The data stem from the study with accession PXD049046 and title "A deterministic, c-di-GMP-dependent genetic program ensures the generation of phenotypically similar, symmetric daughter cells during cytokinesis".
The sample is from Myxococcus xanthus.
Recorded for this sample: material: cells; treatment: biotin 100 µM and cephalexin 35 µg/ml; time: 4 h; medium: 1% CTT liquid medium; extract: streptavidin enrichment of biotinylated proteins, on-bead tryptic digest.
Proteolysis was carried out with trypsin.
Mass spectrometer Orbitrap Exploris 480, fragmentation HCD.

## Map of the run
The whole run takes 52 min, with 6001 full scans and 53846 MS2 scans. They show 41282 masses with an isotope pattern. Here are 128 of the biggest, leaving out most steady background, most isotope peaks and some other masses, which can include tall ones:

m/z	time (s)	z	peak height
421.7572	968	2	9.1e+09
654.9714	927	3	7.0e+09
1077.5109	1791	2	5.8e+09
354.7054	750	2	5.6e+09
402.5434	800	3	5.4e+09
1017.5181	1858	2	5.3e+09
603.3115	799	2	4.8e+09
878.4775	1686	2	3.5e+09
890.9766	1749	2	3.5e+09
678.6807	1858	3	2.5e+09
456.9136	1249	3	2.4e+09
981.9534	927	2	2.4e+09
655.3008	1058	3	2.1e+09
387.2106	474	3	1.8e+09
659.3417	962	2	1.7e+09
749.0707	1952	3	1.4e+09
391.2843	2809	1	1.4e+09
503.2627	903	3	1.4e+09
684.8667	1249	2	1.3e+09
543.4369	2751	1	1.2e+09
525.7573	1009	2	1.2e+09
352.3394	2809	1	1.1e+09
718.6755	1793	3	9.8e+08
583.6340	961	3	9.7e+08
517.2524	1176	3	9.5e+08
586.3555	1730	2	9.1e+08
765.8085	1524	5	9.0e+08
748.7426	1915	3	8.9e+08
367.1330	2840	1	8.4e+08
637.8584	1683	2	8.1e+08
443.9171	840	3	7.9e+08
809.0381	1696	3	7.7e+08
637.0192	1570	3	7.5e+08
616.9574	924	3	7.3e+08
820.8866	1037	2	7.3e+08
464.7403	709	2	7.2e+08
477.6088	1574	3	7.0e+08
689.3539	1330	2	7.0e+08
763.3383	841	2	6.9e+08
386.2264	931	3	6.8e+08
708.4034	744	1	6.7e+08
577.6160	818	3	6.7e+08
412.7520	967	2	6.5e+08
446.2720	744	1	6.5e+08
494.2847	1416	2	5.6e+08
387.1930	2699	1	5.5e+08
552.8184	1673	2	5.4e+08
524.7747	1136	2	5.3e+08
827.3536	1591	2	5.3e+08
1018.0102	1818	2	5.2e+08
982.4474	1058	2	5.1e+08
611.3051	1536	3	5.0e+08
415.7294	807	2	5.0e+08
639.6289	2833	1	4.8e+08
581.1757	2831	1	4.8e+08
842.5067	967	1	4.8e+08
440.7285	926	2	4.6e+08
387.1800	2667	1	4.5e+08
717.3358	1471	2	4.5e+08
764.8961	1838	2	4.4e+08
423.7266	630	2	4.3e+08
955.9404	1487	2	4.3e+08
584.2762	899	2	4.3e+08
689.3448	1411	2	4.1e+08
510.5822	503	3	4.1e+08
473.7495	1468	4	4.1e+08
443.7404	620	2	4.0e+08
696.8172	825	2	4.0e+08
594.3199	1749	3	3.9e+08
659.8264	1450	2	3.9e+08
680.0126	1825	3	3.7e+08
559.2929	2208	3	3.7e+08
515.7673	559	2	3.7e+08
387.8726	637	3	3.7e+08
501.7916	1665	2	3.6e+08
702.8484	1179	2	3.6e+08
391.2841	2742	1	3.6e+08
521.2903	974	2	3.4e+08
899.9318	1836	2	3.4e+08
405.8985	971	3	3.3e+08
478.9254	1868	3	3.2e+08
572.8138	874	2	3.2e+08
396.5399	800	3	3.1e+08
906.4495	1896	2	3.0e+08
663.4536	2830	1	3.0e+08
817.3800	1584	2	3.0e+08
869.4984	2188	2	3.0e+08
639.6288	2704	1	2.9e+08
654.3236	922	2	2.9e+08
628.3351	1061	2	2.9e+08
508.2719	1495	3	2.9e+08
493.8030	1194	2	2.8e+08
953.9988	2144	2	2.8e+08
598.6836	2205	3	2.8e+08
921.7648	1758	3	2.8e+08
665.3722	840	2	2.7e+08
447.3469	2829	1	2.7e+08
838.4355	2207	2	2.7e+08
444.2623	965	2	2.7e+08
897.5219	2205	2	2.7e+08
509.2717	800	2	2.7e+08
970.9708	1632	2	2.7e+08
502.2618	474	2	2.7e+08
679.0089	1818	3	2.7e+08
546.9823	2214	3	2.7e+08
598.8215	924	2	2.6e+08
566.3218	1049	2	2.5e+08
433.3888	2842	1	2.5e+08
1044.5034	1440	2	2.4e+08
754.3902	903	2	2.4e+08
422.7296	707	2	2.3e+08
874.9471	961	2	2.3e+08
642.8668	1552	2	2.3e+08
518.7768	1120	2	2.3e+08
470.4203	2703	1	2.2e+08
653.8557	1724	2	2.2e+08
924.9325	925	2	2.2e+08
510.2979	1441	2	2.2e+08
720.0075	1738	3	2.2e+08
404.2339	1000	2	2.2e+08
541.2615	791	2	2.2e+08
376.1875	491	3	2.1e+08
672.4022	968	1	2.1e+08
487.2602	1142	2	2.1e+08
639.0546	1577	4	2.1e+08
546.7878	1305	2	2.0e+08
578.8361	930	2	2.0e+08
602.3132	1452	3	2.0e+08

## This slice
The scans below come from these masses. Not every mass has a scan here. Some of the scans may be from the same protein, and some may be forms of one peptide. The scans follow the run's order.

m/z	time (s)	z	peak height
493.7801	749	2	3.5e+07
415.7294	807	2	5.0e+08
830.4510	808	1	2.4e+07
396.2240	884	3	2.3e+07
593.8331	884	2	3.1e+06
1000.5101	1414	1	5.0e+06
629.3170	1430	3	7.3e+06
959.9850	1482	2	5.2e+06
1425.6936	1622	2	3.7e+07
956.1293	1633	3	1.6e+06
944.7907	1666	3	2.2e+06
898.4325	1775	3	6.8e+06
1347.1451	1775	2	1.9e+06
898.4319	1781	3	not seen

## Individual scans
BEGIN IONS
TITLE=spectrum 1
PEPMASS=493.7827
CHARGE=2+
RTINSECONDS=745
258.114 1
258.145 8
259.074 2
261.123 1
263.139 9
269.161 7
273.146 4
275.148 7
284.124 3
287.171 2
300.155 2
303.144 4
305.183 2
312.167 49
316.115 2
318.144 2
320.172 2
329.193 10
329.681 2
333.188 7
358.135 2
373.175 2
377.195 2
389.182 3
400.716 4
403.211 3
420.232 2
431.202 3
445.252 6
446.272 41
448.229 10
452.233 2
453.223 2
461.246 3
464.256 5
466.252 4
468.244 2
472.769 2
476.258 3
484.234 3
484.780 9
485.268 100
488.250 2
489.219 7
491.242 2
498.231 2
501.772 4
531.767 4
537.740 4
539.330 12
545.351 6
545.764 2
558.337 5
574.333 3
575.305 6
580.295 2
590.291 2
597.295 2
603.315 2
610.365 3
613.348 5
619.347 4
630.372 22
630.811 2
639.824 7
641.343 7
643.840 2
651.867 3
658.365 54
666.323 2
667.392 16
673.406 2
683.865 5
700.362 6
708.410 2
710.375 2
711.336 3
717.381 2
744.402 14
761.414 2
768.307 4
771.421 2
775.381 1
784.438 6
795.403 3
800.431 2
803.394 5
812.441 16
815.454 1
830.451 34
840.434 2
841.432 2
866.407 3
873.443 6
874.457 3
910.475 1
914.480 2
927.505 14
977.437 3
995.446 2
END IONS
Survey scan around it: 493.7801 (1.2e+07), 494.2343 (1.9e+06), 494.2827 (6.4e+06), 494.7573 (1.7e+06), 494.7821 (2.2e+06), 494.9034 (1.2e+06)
Shortlist:
* RYGAPLPGR	highly likely, 90%
Peaks accounted for: 329.193 is y3, 539.330 is y5, 610.365 is y6, 667.392 is y7, 830.451 is y8, 320.172 is b2, 377.195 is b3, 448.229 is b4, 273.146 is b5^2, 658.365 is b6, 329.681 is b6^2, 812.441 is b8, 312.167 is y3-17, 303.144 is b2-17, 431.202 is b4-17, 641.343 is b6-17, 795.403 is b8-17, 420.232 is a4, 630.372 is a6, 484.780 is precursor-18^2, 485.268 is precursor-17^2, 389.182 is internal-YGAP

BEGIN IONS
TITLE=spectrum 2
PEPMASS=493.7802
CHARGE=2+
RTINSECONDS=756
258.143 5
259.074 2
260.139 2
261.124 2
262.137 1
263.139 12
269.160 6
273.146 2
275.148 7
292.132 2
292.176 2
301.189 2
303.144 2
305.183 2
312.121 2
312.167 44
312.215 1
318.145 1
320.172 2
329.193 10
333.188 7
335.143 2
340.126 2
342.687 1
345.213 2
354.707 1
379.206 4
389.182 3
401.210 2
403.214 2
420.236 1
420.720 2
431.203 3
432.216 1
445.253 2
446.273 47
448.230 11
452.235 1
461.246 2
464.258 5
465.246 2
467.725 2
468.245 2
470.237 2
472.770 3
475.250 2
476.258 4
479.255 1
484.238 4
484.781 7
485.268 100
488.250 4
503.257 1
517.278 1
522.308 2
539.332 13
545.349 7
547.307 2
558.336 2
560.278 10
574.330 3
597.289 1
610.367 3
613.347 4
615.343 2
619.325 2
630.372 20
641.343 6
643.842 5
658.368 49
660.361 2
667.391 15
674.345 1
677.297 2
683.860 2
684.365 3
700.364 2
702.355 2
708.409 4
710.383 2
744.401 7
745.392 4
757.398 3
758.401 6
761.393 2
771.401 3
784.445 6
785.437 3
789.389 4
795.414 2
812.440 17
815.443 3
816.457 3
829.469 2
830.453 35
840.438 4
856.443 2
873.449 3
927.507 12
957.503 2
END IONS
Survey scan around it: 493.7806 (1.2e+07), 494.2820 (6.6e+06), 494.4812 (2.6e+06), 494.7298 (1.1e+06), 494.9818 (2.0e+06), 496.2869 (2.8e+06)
The same precursor as scan 1 and at about the same time. The peaks in common include scan 1's b5^2, b6, b8, y3, y5, y6, y7 and y8.
Shortlist:
* RYGAPLPGR	almost certain, 99%
Peaks accounted for: 329.193 is y3, 539.332 is y5, 610.367 is y6, 667.391 is y7, 830.453 is y8, 320.172 is b2, 448.230 is b4, 273.146 is b5^2, 658.368 is b6, 812.440 is b8, 312.167 is y3-17, 522.308 is y5-17, 303.144 is b2-17, 431.203 is b4-17, 641.343 is b6-17, 795.414 is b8-17, 292.176 is a2, 420.236 is a4, 630.372 is a6, 784.445 is a8, 485.268 is precursor-17^2, 292.132 is internal-YGA, 389.182 is internal-YGAP

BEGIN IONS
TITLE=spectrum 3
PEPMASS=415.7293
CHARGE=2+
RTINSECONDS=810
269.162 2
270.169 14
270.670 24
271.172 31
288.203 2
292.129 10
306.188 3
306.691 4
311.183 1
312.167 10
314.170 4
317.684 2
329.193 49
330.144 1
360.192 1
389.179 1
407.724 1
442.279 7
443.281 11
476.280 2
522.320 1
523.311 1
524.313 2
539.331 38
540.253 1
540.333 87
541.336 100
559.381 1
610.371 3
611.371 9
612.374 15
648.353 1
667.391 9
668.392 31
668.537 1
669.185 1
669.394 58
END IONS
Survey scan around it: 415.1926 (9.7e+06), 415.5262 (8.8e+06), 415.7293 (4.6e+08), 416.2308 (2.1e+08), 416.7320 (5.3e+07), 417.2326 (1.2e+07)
Compared with scan 2, the neutral mass is about 156.10 Da lighter. Recurring here: that scan's y3, y5, y6 and y7. Shifted by that mass: that scan's b4 to 292.129 (b3 here).
Shortlist:
* YGAPLPGR	almost certain, 99%
Peaks accounted for: 329.193 is y3, 442.279 is y4, 539.331 is y5, 270.169 is y5^2, 610.371 is y6, 667.391 is y7, 292.129 is b3, 389.179 is b4, 311.183 is y3-18, 312.167 is y3-17

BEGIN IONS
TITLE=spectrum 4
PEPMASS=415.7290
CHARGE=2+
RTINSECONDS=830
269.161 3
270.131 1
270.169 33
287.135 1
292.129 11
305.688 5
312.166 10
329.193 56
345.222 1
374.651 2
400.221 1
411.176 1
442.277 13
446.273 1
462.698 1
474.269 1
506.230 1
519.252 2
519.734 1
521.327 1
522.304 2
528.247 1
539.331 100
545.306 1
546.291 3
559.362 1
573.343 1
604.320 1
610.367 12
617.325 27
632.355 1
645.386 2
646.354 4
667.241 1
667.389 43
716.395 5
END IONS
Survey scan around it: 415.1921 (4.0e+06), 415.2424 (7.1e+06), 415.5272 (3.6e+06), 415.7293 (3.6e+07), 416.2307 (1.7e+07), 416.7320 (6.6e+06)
The same precursor as scan 3 and at about the same time. Recurring here: scan 3's b3, y3, y4, y5, y5^2, y6 and y7.
Shortlist:
* YGAPLPGR	almost certain, 99%
Peaks accounted for: 329.193 is y3, 442.277 is y4, 539.331 is y5, 270.169 is y5^2, 610.367 is y6, 305.688 is y6^2, 667.389 is y7, 292.129 is b3, 312.166 is y3-17, 522.304 is y5-17

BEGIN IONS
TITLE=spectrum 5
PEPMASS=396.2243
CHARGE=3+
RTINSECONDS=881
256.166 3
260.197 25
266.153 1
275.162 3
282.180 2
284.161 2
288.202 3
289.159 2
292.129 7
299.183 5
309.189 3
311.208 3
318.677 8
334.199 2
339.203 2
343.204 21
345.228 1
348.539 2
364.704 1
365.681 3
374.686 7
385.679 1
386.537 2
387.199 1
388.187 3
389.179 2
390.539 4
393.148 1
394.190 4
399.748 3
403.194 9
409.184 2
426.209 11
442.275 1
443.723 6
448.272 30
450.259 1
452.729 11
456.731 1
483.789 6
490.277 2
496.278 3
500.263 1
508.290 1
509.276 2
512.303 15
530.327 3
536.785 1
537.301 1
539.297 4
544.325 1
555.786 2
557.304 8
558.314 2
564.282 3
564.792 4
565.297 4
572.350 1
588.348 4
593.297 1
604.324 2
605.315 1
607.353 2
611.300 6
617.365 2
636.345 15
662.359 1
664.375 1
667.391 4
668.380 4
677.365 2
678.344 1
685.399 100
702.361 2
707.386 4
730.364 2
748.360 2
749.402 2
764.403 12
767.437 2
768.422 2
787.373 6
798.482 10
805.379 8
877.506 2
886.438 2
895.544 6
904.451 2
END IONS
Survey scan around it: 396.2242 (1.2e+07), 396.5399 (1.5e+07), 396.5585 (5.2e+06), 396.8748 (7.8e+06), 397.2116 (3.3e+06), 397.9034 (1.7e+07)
Relative to scan 3, this peptide measures about 356.21 Da heavier. Shared peaks include that scan's b3 and b4. Moved by the same mass, divided by the ion's charge: that scan's y3 to 685.399 (y6 here), y4 to 798.482 (y7 here), y5 to 895.544 (y8 here), y5^2 to 448.272 (y8^2 here).
Shortlist:
* YGAPLPGRDIK	almost certain, 99%
Peaks accounted for: 260.197 is y2, 588.348 is y5, 685.399 is y6, 343.204 is y6^2, 798.482 is y7, 399.748 is y7^2, 895.544 is y8, 448.272 is y8^2, 299.183 is y8^3, 483.789 is y9^2, 512.303 is y10^2, 292.129 is b3, 389.179 is b4, 667.391 is y6-18, 668.380 is y6-17, 334.199 is y6-18^2, 282.180 is internal-APL, 339.203 is internal-GAPL, 426.209 is internal-PGRD, 539.297 is internal-PGRDI, 636.345 is internal-PLPGRD

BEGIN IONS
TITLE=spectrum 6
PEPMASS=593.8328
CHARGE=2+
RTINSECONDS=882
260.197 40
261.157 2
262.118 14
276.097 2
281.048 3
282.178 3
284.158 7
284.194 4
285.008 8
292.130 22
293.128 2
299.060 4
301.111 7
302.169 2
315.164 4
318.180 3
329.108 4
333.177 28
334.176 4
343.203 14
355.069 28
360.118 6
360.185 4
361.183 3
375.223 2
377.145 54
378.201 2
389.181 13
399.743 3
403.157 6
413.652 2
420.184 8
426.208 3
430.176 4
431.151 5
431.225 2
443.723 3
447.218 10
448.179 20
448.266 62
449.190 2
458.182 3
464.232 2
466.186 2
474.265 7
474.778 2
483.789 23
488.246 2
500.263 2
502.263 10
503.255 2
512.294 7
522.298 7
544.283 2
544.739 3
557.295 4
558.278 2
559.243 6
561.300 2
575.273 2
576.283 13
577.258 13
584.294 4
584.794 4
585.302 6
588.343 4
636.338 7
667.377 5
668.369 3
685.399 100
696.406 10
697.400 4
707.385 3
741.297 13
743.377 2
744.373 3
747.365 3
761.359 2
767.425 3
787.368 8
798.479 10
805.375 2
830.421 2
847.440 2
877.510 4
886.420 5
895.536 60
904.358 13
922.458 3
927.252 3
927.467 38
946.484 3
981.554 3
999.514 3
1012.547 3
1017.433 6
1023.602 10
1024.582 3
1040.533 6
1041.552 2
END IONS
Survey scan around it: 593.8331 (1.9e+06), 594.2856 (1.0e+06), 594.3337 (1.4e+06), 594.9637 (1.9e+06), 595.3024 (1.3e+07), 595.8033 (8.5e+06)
Same neutral mass as scan 5, at another charge and at about the same time. Shared peaks include that scan's y6, y6^2, y7, y7^2, y8, y8^2, y9^2 and y10^2.
Shortlist:
* YGAPLPGRDIK	almost certain, 99%
Peaks accounted for: 260.197 is y2, 375.223 is y3, 588.343 is y5, 685.399 is y6, 343.203 is y6^2, 798.479 is y7, 399.743 is y7^2, 895.536 is y8, 448.266 is y8^2, 483.789 is y9^2, 1023.602 is y10, 512.294 is y10^2, 292.130 is b3, 389.181 is b4, 502.263 is b5, 927.467 is b9, 464.232 is b9^2, 1040.533 is b10, 667.377 is y6-18, 668.369 is y6-17, 877.510 is y8-18, 474.778 is y9-18^2, 282.178 is internal-APL, 426.208 is internal-PGRD

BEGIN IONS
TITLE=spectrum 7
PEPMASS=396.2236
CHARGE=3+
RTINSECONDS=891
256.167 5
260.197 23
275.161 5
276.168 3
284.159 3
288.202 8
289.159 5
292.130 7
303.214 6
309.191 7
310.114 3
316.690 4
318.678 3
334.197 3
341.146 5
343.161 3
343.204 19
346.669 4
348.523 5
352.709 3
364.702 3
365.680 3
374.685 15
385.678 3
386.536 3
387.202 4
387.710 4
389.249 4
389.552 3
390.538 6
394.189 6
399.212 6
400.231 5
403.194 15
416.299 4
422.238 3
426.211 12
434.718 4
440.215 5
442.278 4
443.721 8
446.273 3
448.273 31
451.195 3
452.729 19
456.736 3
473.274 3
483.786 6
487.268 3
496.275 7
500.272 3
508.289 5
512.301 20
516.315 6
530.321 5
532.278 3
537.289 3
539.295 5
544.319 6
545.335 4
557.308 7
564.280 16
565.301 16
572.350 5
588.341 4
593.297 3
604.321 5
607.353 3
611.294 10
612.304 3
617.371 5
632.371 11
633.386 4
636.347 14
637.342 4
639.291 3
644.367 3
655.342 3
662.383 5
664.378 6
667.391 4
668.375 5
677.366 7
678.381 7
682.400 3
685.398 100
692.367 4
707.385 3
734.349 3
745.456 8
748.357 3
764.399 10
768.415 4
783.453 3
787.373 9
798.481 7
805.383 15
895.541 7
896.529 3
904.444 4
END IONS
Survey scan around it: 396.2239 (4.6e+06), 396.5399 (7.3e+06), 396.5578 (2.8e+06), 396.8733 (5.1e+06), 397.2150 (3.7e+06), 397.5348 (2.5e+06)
Same neutral mass as scan 6, at another charge and at about the same time. Recurring here: scan 6's y5, y6, y6^2, y7, y8, y8^2, y9^2 and y10^2.
Shortlist:
* YGAPLPGRDIK	almost certain, 99%
Peaks accounted for: 260.197 is y2, 588.341 is y5, 685.398 is y6, 343.204 is y6^2, 798.481 is y7, 895.541 is y8, 448.273 is y8^2, 483.786 is y9^2, 512.301 is y10^2, 292.130 is b3, 667.391 is y6-18, 668.375 is y6-17, 334.197 is y6-18^2, 426.211 is internal-PGRD, 539.295 is internal-PGRDI, 636.347 is internal-PLPGRD

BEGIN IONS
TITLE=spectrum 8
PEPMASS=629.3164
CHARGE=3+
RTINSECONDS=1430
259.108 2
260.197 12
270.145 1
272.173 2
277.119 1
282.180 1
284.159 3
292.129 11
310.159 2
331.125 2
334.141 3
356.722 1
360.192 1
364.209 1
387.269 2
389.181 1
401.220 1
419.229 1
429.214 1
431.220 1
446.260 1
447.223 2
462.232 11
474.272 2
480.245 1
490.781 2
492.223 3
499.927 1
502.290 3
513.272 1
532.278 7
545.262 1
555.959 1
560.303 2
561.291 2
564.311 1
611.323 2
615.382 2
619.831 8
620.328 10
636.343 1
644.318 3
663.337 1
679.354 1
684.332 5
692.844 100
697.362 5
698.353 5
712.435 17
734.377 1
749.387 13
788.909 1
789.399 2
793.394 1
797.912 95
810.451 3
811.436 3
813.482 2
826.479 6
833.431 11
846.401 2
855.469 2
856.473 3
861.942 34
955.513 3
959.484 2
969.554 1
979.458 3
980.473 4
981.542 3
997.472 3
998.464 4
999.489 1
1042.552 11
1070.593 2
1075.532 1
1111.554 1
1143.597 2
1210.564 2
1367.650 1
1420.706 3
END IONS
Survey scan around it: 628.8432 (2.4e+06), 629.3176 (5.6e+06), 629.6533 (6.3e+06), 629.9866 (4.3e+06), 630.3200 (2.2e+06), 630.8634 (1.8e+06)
Compared with scan 5, this peptide measures about 699.28 Da heavier. Recurring here: that scan's b3 and b4. Shifted by that mass, divided by the ion's charge: that scan's y2 to 959.484 (y6 here), y6^2 to 692.844 (y10^2 here), y7^2 to 749.387 (y11^2 here), y8^2 to 797.912 (y12^2 here), y8^3 to 532.278 (y12^3 here).
Shortlist:
* YGAPLPGRDIK(bio)AMDR	more likely than not, 80%
Peaks accounted for: 492.223 is y4, 846.401 is y5, 959.484 is y6, 480.245 is y6^2, 644.318 is y9^2, 692.844 is y10^2, 749.387 is y11^2, 797.912 is y12^2, 532.278 is y12^3, 833.431 is y13^2, 555.959 is y13^3, 861.942 is y14^2, 292.129 is b3, 389.181 is b4, 1367.650 is y10-17, 684.332 is y10-17^2, 788.909 is y12-18^2, 789.399 is y12-17^2, 282.180 is internal-APL, 636.343 is internal-PLPGRD

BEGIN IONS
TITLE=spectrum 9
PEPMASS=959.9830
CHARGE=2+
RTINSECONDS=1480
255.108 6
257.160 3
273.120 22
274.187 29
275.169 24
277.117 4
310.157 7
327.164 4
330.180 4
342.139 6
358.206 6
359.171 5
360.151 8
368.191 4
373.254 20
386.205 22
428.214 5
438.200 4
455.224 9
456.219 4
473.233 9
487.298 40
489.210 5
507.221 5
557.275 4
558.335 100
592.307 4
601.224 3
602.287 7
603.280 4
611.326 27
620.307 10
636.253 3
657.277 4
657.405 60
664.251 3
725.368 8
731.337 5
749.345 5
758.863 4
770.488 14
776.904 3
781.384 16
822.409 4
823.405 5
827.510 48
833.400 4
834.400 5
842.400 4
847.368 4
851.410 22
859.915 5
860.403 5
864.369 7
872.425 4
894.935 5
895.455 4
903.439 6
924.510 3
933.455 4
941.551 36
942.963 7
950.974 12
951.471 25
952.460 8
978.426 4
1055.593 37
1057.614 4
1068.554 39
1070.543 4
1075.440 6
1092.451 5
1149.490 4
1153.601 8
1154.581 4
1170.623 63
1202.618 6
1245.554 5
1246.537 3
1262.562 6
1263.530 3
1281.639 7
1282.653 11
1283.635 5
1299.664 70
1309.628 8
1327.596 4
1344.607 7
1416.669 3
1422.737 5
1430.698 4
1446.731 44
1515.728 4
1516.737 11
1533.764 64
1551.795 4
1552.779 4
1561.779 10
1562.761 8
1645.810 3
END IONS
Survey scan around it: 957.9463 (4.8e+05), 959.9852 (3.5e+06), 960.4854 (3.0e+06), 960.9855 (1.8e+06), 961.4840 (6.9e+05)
Shortlist:
* LSGQSFEDNNGLVANVVR	almost certain, 99%
Peaks accounted for: 274.187 is y2, 373.254 is y3, 487.298 is y4, 558.335 is y5, 657.405 is y6, 770.488 is y7, 827.510 is y8, 941.551 is y9, 1055.593 is y10, 1170.623 is y11, 1299.664 is y12, 1446.731 is y13, 1533.764 is y14, 903.439 is y17^2, 386.205 is b4, 473.233 is b5, 620.307 is b6, 749.345 is b7, 864.369 is b8, 978.426 is b9, 1092.451 is b10, 1149.490 is b11, 1262.562 is b12, 257.160 is y2-17, 1153.601 is y11-17, 1281.639 is y12-18, 1516.737 is y14-17, 758.863 is y14-17^2, 822.409 is y15-18^2, 851.410 is y16-17^2, 894.935 is y17-17^2, 368.191 is b4-18, 455.224 is b5-18, 602.287 is b6-18, 603.280 is b6-17, 731.337 is b7-18, 1075.440 is b10-17, 1344.607 is b13-17, 358.206 is a4, 592.307 is a6, 950.974 is precursor-18^2, 951.471 is precursor-17^2, 255.108 is internal-SGQ-18, 273.120 is internal-SGQ, 277.117 is internal-FE, 360.151 is internal-SGQS, 1282.653 is y12-18+i

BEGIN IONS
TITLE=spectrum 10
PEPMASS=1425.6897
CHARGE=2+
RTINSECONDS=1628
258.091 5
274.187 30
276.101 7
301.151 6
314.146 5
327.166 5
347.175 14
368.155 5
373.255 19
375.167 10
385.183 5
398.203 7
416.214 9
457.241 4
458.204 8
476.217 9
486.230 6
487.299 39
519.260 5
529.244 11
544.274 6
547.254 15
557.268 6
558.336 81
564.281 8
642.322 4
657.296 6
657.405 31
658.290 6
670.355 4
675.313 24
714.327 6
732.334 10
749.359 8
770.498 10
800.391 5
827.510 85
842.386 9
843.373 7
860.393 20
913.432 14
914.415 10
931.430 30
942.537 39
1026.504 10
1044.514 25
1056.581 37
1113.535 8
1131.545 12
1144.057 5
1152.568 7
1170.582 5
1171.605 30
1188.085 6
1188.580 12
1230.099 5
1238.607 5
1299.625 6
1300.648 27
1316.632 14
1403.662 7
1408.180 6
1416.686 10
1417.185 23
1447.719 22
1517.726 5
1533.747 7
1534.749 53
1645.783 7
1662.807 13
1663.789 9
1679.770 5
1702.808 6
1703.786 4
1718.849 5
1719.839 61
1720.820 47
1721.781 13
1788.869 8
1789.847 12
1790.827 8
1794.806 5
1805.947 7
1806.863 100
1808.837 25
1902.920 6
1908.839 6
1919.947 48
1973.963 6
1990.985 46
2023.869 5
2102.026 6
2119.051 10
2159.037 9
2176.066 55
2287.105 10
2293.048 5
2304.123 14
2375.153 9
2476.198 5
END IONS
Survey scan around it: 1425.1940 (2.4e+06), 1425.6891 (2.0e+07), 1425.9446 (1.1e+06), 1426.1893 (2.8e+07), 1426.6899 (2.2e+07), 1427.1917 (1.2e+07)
Relative to scan 9, the neutral mass is about 931.41 Da heavier. Shared peaks include scan 9's y2, y3, y4, y5, y6 and y8. Shifted by that mass: scan 9's b10 to 2023.869 (b20 here).
Shortlist:
* MSGVTAQGQALSGQSFEDNN(deam)GLVANVVR	almost certain, 99%
Peaks accounted for: 274.187 is y2, 373.255 is y3, 487.299 is y4, 558.336 is y5, 657.405 is y6, 827.510 is y8, 942.537 is y9, 1056.581 is y10, 1171.605 is y11, 1300.648 is y12, 1447.719 is y13, 1534.749 is y14, 1662.807 is y15, 1719.839 is y16, 1806.863 is y17, 1919.947 is y18, 1990.985 is y19, 2119.051 is y20, 2176.066 is y21, 2304.123 is y22, 1152.568 is y22^2, 2375.153 is y23, 1188.085 is y23^2, 2476.198 is y24, 1238.607 is y24^2, 276.101 is b3, 375.167 is b4, 476.217 is b5, 547.254 is b6, 675.313 is b7, 732.334 is b8, 860.393 is b9, 931.430 is b10, 1044.514 is b11, 1131.545 is b12, 1316.632 is b14, 1403.662 is b15, 1679.770 is b17, 1794.806 is b18, 1908.839 is b19, 2023.869 is b20, 2293.048 is b23, 1517.726 is y14-17, 1645.783 is y15-17, 1702.808 is y16-17, 1789.847 is y17-17, 1902.920 is y18-17, 1973.963 is y19-17, 2102.026 is y20-17, 2159.037 is y21-17, 2287.105 is y22-17, 1144.057 is y22-17^2, 1230.099 is y24-17^2, 258.091 is b3-18, 458.204 is b5-18, 529.244 is b6-18, 657.296 is b7-18, 658.290 is b7-17, 714.327 is b8-18, 842.386 is b9-18, 843.373 is b9-17, 1026.504 is b11-18, 1113.535 is b12-18, 347.175 is a4, 519.260 is a6, 1416.686 is precursor-18^2, 1417.185 is precursor-17^2, 301.151 is internal-TAQ, 314.146 is internal-QGQ, 385.183 is internal-AQGQ, 1188.580 is y23^2+i

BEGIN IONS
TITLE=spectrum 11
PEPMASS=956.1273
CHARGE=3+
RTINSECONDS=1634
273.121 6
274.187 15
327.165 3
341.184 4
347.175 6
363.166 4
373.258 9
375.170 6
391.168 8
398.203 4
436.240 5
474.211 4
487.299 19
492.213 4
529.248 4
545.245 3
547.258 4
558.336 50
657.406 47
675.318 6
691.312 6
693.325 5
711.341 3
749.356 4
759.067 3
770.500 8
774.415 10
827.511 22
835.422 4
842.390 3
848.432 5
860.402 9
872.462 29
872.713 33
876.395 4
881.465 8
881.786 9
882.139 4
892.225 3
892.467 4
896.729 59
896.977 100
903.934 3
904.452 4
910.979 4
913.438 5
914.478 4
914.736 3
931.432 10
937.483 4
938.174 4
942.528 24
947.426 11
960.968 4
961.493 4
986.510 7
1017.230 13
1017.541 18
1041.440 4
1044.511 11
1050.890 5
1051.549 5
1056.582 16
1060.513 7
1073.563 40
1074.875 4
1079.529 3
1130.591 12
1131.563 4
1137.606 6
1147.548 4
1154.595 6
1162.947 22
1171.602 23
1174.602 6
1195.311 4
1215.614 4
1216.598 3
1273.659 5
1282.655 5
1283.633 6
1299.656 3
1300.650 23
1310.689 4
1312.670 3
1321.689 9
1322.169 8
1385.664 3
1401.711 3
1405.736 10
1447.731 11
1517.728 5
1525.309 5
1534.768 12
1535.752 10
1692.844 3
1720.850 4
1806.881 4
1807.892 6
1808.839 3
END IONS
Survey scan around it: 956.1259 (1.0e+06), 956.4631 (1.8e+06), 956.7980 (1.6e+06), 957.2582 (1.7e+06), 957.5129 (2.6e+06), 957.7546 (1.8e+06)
Against scan 10, this peptide measures about 16.00 Da heavier. Recurring here: scan 10's y8, y9, y10, y11, y12, y13, y14 and y17. Moved by the same mass: that scan's b4 to 391.168, b5 to 492.213, b7 to 691.312, b9 to 876.395, b10 to 947.426.
Shortlist:
* M(ox)SGVTAQGQALSGQSFEDNN(deam)GLVANVVR	almost certain, 98%
Peaks accounted for: 274.187 is y2, 373.258 is y3, 487.299 is y4, 558.336 is y5, 657.406 is y6, 770.500 is y7, 827.511 is y8, 942.528 is y9, 1056.582 is y10, 1171.602 is y11, 1300.650 is y12, 1447.731 is y13, 1534.768 is y14, 860.402 is y16^2, 1806.881 is y17, 903.934 is y17^2, 391.168 is b4, 492.213 is b5, 691.312 is b7, 876.395 is b9, 947.426 is b10, 1060.513 is b11, 1147.548 is b12, 1154.595 is y11-17, 1282.655 is y12-18, 1283.633 is y12-17, 1517.728 is y14-17, 1079.529 is y21-18^2, 327.165 is b4-64, 474.211 is b5-18, 545.245 is b6-18, 273.121 is internal-SGQ, 363.166 is internal-QSF, 1807.892 is y17+i

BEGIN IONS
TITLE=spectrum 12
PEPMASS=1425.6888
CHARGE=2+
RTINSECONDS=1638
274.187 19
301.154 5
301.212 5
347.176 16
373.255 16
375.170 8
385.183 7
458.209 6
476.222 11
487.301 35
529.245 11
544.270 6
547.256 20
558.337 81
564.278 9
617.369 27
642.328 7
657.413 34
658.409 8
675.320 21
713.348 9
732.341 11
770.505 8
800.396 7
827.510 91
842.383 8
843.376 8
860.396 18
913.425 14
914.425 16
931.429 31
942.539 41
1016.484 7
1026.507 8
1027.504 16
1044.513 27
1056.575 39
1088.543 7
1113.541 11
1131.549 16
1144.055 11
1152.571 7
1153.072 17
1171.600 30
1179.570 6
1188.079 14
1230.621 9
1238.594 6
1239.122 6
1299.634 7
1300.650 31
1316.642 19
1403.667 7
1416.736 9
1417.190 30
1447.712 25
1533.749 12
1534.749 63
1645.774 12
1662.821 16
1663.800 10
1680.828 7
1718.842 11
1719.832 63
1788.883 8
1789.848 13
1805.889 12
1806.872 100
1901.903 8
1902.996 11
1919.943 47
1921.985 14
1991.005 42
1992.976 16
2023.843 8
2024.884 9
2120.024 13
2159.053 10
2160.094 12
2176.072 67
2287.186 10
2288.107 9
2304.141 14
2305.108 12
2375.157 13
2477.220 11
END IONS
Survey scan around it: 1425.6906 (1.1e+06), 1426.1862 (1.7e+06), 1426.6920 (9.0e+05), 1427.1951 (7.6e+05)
Same precursor as scan 10 and at about the same time. Shared peaks include that scan's y18, y19, y21, y22, y22^2, y23, y23^2 and y24^2.
Shortlist:
* MSGVTAQGQALSGQSFEDNN(deam)GLVANVVR	almost certain, 98%
Peaks accounted for: 274.187 is y2, 373.255 is y3, 487.301 is y4, 558.337 is y5, 657.413 is y6, 827.510 is y8, 942.539 is y9, 1056.575 is y10, 1171.600 is y11, 1300.650 is y12, 1447.712 is y13, 1534.749 is y14, 1662.821 is y15, 1719.832 is y16, 1806.872 is y17, 1919.943 is y18, 1991.005 is y19, 2176.072 is y21, 1088.543 is y21^2, 2304.141 is y22, 1152.571 is y22^2, 2375.157 is y23, 1188.079 is y23^2, 1238.594 is y24^2, 375.170 is b4, 476.222 is b5, 547.256 is b6, 675.320 is b7, 732.341 is b8, 860.396 is b9, 931.429 is b10, 1044.513 is b11, 1131.549 is b12, 1316.642 is b14, 1403.667 is b15, 2023.843 is b20, 1645.774 is y15-17, 1788.883 is y17-18, 1789.848 is y17-17, 1901.903 is y18-18, 2159.053 is y21-17, 1144.055 is y22-17^2, 1179.570 is y23-17^2, 458.209 is b5-18, 529.245 is b6-18, 842.383 is b9-18, 843.376 is b9-17, 913.425 is b10-18, 1026.507 is b11-18, 1027.504 is b11-17, 1113.541 is b12-18, 347.176 is a4, 1417.190 is precursor-17^2, 301.154 is internal-TAQ, 385.183 is internal-AQGQ, 914.425 is b10-18+i, 1153.072 is y22^2+i

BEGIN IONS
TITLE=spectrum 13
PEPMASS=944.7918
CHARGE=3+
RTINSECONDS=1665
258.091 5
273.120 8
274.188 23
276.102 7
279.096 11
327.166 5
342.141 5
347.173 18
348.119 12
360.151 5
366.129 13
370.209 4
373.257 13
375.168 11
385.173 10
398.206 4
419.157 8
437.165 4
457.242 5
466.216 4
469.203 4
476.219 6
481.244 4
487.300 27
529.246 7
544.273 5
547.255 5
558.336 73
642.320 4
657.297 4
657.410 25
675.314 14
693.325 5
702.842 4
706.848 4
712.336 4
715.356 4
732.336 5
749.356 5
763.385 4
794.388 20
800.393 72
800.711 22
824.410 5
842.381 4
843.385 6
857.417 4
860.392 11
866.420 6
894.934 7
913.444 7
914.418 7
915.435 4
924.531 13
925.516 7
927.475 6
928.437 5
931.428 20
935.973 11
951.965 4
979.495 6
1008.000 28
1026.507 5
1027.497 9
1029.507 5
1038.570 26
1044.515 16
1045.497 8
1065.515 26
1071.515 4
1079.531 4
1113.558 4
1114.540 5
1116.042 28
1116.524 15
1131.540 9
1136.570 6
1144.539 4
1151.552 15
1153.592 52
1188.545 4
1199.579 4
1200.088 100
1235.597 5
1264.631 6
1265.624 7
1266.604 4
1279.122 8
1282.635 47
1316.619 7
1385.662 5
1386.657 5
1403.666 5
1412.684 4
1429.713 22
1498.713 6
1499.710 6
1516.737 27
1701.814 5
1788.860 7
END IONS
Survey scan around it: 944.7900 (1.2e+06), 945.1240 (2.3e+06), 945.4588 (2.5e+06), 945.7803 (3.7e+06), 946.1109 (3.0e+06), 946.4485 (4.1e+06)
Against scan 12, this peptide measures about 18.01 Da lighter. The peaks in common include scan 12's b12, b14, b15, y2, y3, y4, y5 and y6. Moved by the same mass: scan 12's y9 to 924.531, y10 to 1038.570, y11 to 1153.592, y12 to 1282.635, y13 to 1429.713.
Shortlist:
* MSGVTAQGQALSGQSFEDNN(-nh3)GLVANVVR	more likely than not, 65%
* MSGVTAQGQALSGQSFEDN(-nh3)NGLVANVVR	less likely, 5%
The peaks do not settle the modification site.
Peaks accounted for (best match): 274.188 is y2, 373.257 is y3, 487.300 is y4, 558.336 is y5, 657.410 is y6, 924.531 is y9, 1038.570 is y10, 1153.592 is y11, 1282.635 is y12, 1429.713 is y13, 715.356 is y13^2, 1516.737 is y14, 1701.814 is y16, 1788.860 is y17, 894.934 is y17^2, 1079.531 is y21^2, 1279.122 is y25^2, 276.102 is b3, 375.168 is b4, 476.219 is b5, 547.255 is b6, 675.314 is b7, 732.336 is b8, 860.392 is b9, 931.428 is b10, 1044.515 is b11, 1131.540 is b12, 1316.619 is b14, 1403.666 is b15, 1136.570 is y11-17, 1264.631 is y12-18, 1265.624 is y12-17, 1412.684 is y13-17, 706.848 is y13-17^2, 1498.713 is y14-18, 1499.710 is y14-17, 258.091 is b3-18, 529.246 is b6-18, 657.297 is b7-18, 842.381 is b9-18, 914.418 is b10-17, 1026.507 is b11-18, 1027.497 is b11-17, 1114.540 is b12-17, 1385.662 is b15-18, 1386.657 is b15-17, 347.173 is a4, 273.120 is internal-SGQ, 360.151 is internal-SGQS, 370.209 is internal-GQAL

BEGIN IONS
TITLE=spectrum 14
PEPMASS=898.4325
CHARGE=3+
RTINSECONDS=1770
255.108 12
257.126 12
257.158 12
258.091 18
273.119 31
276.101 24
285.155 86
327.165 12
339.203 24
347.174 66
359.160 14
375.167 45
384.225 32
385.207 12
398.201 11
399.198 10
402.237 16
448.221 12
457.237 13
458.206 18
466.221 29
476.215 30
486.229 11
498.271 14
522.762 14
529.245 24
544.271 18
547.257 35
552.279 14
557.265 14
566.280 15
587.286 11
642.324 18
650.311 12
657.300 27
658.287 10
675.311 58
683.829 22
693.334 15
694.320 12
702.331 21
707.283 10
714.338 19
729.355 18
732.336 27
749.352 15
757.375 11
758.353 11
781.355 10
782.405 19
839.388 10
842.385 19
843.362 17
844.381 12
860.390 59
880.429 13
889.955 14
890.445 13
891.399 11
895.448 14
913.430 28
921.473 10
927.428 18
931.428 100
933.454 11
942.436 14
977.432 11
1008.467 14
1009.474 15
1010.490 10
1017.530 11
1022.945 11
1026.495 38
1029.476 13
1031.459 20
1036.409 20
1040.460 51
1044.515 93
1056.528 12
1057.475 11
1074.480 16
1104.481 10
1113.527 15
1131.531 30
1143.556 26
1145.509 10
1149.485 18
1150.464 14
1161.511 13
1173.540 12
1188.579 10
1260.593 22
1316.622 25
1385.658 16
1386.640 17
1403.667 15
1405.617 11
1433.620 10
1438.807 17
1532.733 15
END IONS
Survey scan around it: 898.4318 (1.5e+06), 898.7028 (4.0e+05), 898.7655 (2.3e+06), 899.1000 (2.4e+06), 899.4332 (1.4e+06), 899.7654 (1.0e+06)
Against scan 12, this peptide measures about 157.09 Da lighter. Shared peaks include scan 12's b7, b8, b9, b10, b11, b12, b14 and b15. Shifted by that mass: scan 12's y12 to 1143.556 (y11 here).
Shortlist:
* MSGVTAQGQALSGQSFEDNNGLVANVV	almost certain, 98%
Peaks accounted for: 402.237 is y4, 1143.556 is y11, 276.101 is b3, 375.167 is b4, 476.215 is b5, 547.257 is b6, 675.311 is b7, 732.336 is b8, 860.390 is b9, 931.428 is b10, 1044.515 is b11, 1131.531 is b12, 1188.579 is b13, 1316.622 is b14, 1403.667 is b15, 384.225 is y4-18, 385.207 is y4-17, 258.091 is b3-18, 458.206 is b5-18, 529.245 is b6-18, 657.300 is b7-18, 658.287 is b7-17, 714.338 is b8-18, 842.385 is b9-18, 843.362 is b9-17, 913.430 is b10-18, 1026.495 is b11-18, 1113.527 is b12-18, 1385.658 is b15-18, 1386.640 is b15-17, 1532.733 is b16-18, 347.174 is a4, 448.221 is a5, 255.108 is internal-SGQ-18, 273.119 is internal-SGQ, 285.155 is internal-NGL, 399.198 is internal-NNGL

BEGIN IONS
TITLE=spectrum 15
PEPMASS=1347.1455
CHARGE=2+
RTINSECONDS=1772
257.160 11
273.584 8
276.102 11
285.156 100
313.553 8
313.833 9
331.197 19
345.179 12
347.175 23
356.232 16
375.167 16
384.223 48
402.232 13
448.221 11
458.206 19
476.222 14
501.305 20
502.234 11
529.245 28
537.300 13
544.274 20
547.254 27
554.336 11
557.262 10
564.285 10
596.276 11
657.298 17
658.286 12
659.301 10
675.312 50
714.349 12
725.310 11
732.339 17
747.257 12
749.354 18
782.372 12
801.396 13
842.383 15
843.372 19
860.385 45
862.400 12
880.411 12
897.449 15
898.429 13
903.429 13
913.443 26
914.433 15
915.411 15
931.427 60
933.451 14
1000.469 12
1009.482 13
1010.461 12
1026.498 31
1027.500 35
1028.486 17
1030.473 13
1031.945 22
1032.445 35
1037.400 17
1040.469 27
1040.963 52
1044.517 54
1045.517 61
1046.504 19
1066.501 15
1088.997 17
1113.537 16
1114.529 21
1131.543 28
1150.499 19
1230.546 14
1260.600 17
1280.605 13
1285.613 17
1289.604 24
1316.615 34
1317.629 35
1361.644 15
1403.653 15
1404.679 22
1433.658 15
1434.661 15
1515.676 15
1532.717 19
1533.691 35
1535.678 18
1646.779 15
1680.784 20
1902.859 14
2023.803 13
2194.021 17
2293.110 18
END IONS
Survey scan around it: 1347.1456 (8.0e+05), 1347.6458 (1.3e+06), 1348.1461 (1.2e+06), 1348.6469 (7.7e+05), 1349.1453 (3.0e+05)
Same neutral mass as scan 14, at another charge and at about the same time. The peaks in common include scan 14's b8, b9, b10, b11, b12, b14, b15 and y4.
Shortlist:
* MSGVTAQGQALSGQSFEDNNGLVANVV	almost certain, 99%
Peaks accounted for: 331.197 is y3, 402.232 is y4, 501.305 is y5, 276.102 is b3, 375.167 is b4, 476.222 is b5, 547.254 is b6, 675.312 is b7, 732.339 is b8, 860.385 is b9, 931.427 is b10, 1044.517 is b11, 1131.543 is b12, 1316.615 is b14, 1403.653 is b15, 384.223 is y4-18, 458.206 is b5-18, 529.245 is b6-18, 657.298 is b7-18, 658.286 is b7-17, 842.383 is b9-18, 843.372 is b9-17, 1026.498 is b11-18, 1027.500 is b11-17, 1113.537 is b12-18, 1114.529 is b12-17, 1532.717 is b16-18, 1533.691 is b16-17, 347.175 is a4, 448.221 is a5, 903.429 is a10, 285.156 is internal-NGL, 345.179 is internal-SGVT, 1045.517 is b11+i, 1317.629 is b14+i

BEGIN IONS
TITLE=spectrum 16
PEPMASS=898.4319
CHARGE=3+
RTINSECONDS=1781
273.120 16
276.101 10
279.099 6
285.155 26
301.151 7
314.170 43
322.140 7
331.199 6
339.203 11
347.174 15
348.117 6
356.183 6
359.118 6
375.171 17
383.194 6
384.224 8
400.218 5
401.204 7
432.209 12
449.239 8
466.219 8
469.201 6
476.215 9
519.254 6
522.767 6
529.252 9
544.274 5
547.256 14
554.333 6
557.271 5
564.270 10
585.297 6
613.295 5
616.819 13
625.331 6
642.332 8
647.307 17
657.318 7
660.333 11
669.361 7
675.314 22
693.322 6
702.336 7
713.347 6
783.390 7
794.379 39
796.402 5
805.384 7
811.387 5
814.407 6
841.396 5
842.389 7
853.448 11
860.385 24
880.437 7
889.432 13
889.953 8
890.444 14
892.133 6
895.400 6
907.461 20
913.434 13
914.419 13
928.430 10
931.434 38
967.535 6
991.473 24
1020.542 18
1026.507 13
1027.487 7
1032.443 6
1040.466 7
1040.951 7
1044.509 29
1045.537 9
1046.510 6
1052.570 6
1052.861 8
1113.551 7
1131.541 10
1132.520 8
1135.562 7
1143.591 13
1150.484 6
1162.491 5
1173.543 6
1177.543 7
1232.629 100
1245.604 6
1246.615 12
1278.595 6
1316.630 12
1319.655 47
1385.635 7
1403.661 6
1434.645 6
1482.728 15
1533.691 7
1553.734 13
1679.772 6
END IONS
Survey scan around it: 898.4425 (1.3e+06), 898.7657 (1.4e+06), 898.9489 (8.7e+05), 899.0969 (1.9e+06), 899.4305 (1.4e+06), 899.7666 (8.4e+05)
The same precursor as scan 14 and at about the same time. The peaks in common include scan 14's b6, b7, b9, b10, b11, b12, b14 and b15.
Shortlist:
* MSGVTAQGQALSGQSFEDNNGLVANVV	almost certain, 99%
Peaks accounted for: 331.199 is y3, 276.101 is b3, 375.171 is b4, 476.215 is b5, 547.256 is b6, 675.314 is b7, 860.385 is b9, 931.434 is b10, 1044.509 is b11, 1131.541 is b12, 1316.630 is b14, 1403.661 is b15, 1679.772 is b17, 314.170 is y3-17, 384.224 is y4-18, 529.252 is b6-18, 842.389 is b9-18, 913.434 is b10-18, 914.419 is b10-17, 1026.507 is b11-18, 1027.487 is b11-17, 1113.551 is b12-18, 1385.635 is b15-18, 1533.691 is b16-17, 347.174 is a4, 273.120 is internal-SGQ, 285.155 is internal-NGL, 301.151 is internal-TAQ, 359.118 is internal-EDN, 400.218 is internal-VTAQ

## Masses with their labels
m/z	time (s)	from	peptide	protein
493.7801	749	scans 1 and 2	RYGAPLPGR	diguanylate cyclase (Q1D632)
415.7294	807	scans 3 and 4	YGAPLPGR	diguanylate cyclase (Q1D632)
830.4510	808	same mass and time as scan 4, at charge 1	YGAPLPGR	diguanylate cyclase (Q1D632)
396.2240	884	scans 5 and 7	YGAPLPGRDIK	diguanylate cyclase (Q1D632)
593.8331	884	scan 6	YGAPLPGRDIK	diguanylate cyclase (Q1D632)
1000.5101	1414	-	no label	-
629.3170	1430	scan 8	YGAPLPGRDIK(bio)AMDR (uncertain)	diguanylate cyclase (Q1D632), if the peptide is right
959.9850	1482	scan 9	LSGQSFEDNNGLVANVVR	diguanylate cyclase (Q1D632)
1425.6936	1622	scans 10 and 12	MSGVTAQGQALSGQSFEDNN(deam)GLVANVVR	diguanylate cyclase (Q1D632)
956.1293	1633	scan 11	M(ox)SGVTAQGQALSGQSFEDNN(deam)GLVANVVR	diguanylate cyclase (Q1D632)
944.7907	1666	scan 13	MSGVTAQGQALSGQSFEDNN(-nh3)GLVANVVR (uncertain)	diguanylate cyclase (Q1D632), if the peptide is right
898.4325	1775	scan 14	MSGVTAQGQALSGQSFEDNNGLVANVV	diguanylate cyclase (Q1D632)
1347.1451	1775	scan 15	MSGVTAQGQALSGQSFEDNNGLVANVV	diguanylate cyclase (Q1D632)
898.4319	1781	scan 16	MSGVTAQGQALSGQSFEDNNGLVANVV	diguanylate cyclase (Q1D632)

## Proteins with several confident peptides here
- Scans 1, 2, 3, 4, 5, 6, 7, 9, 10, 11, 12, 14, 15 and 16: 6 peptides of diguanylate cyclase (MXAN_3705, Q1D632). These scans cover residues 418-456 of its 710 residues. Scans 8 and 13 may belong here too.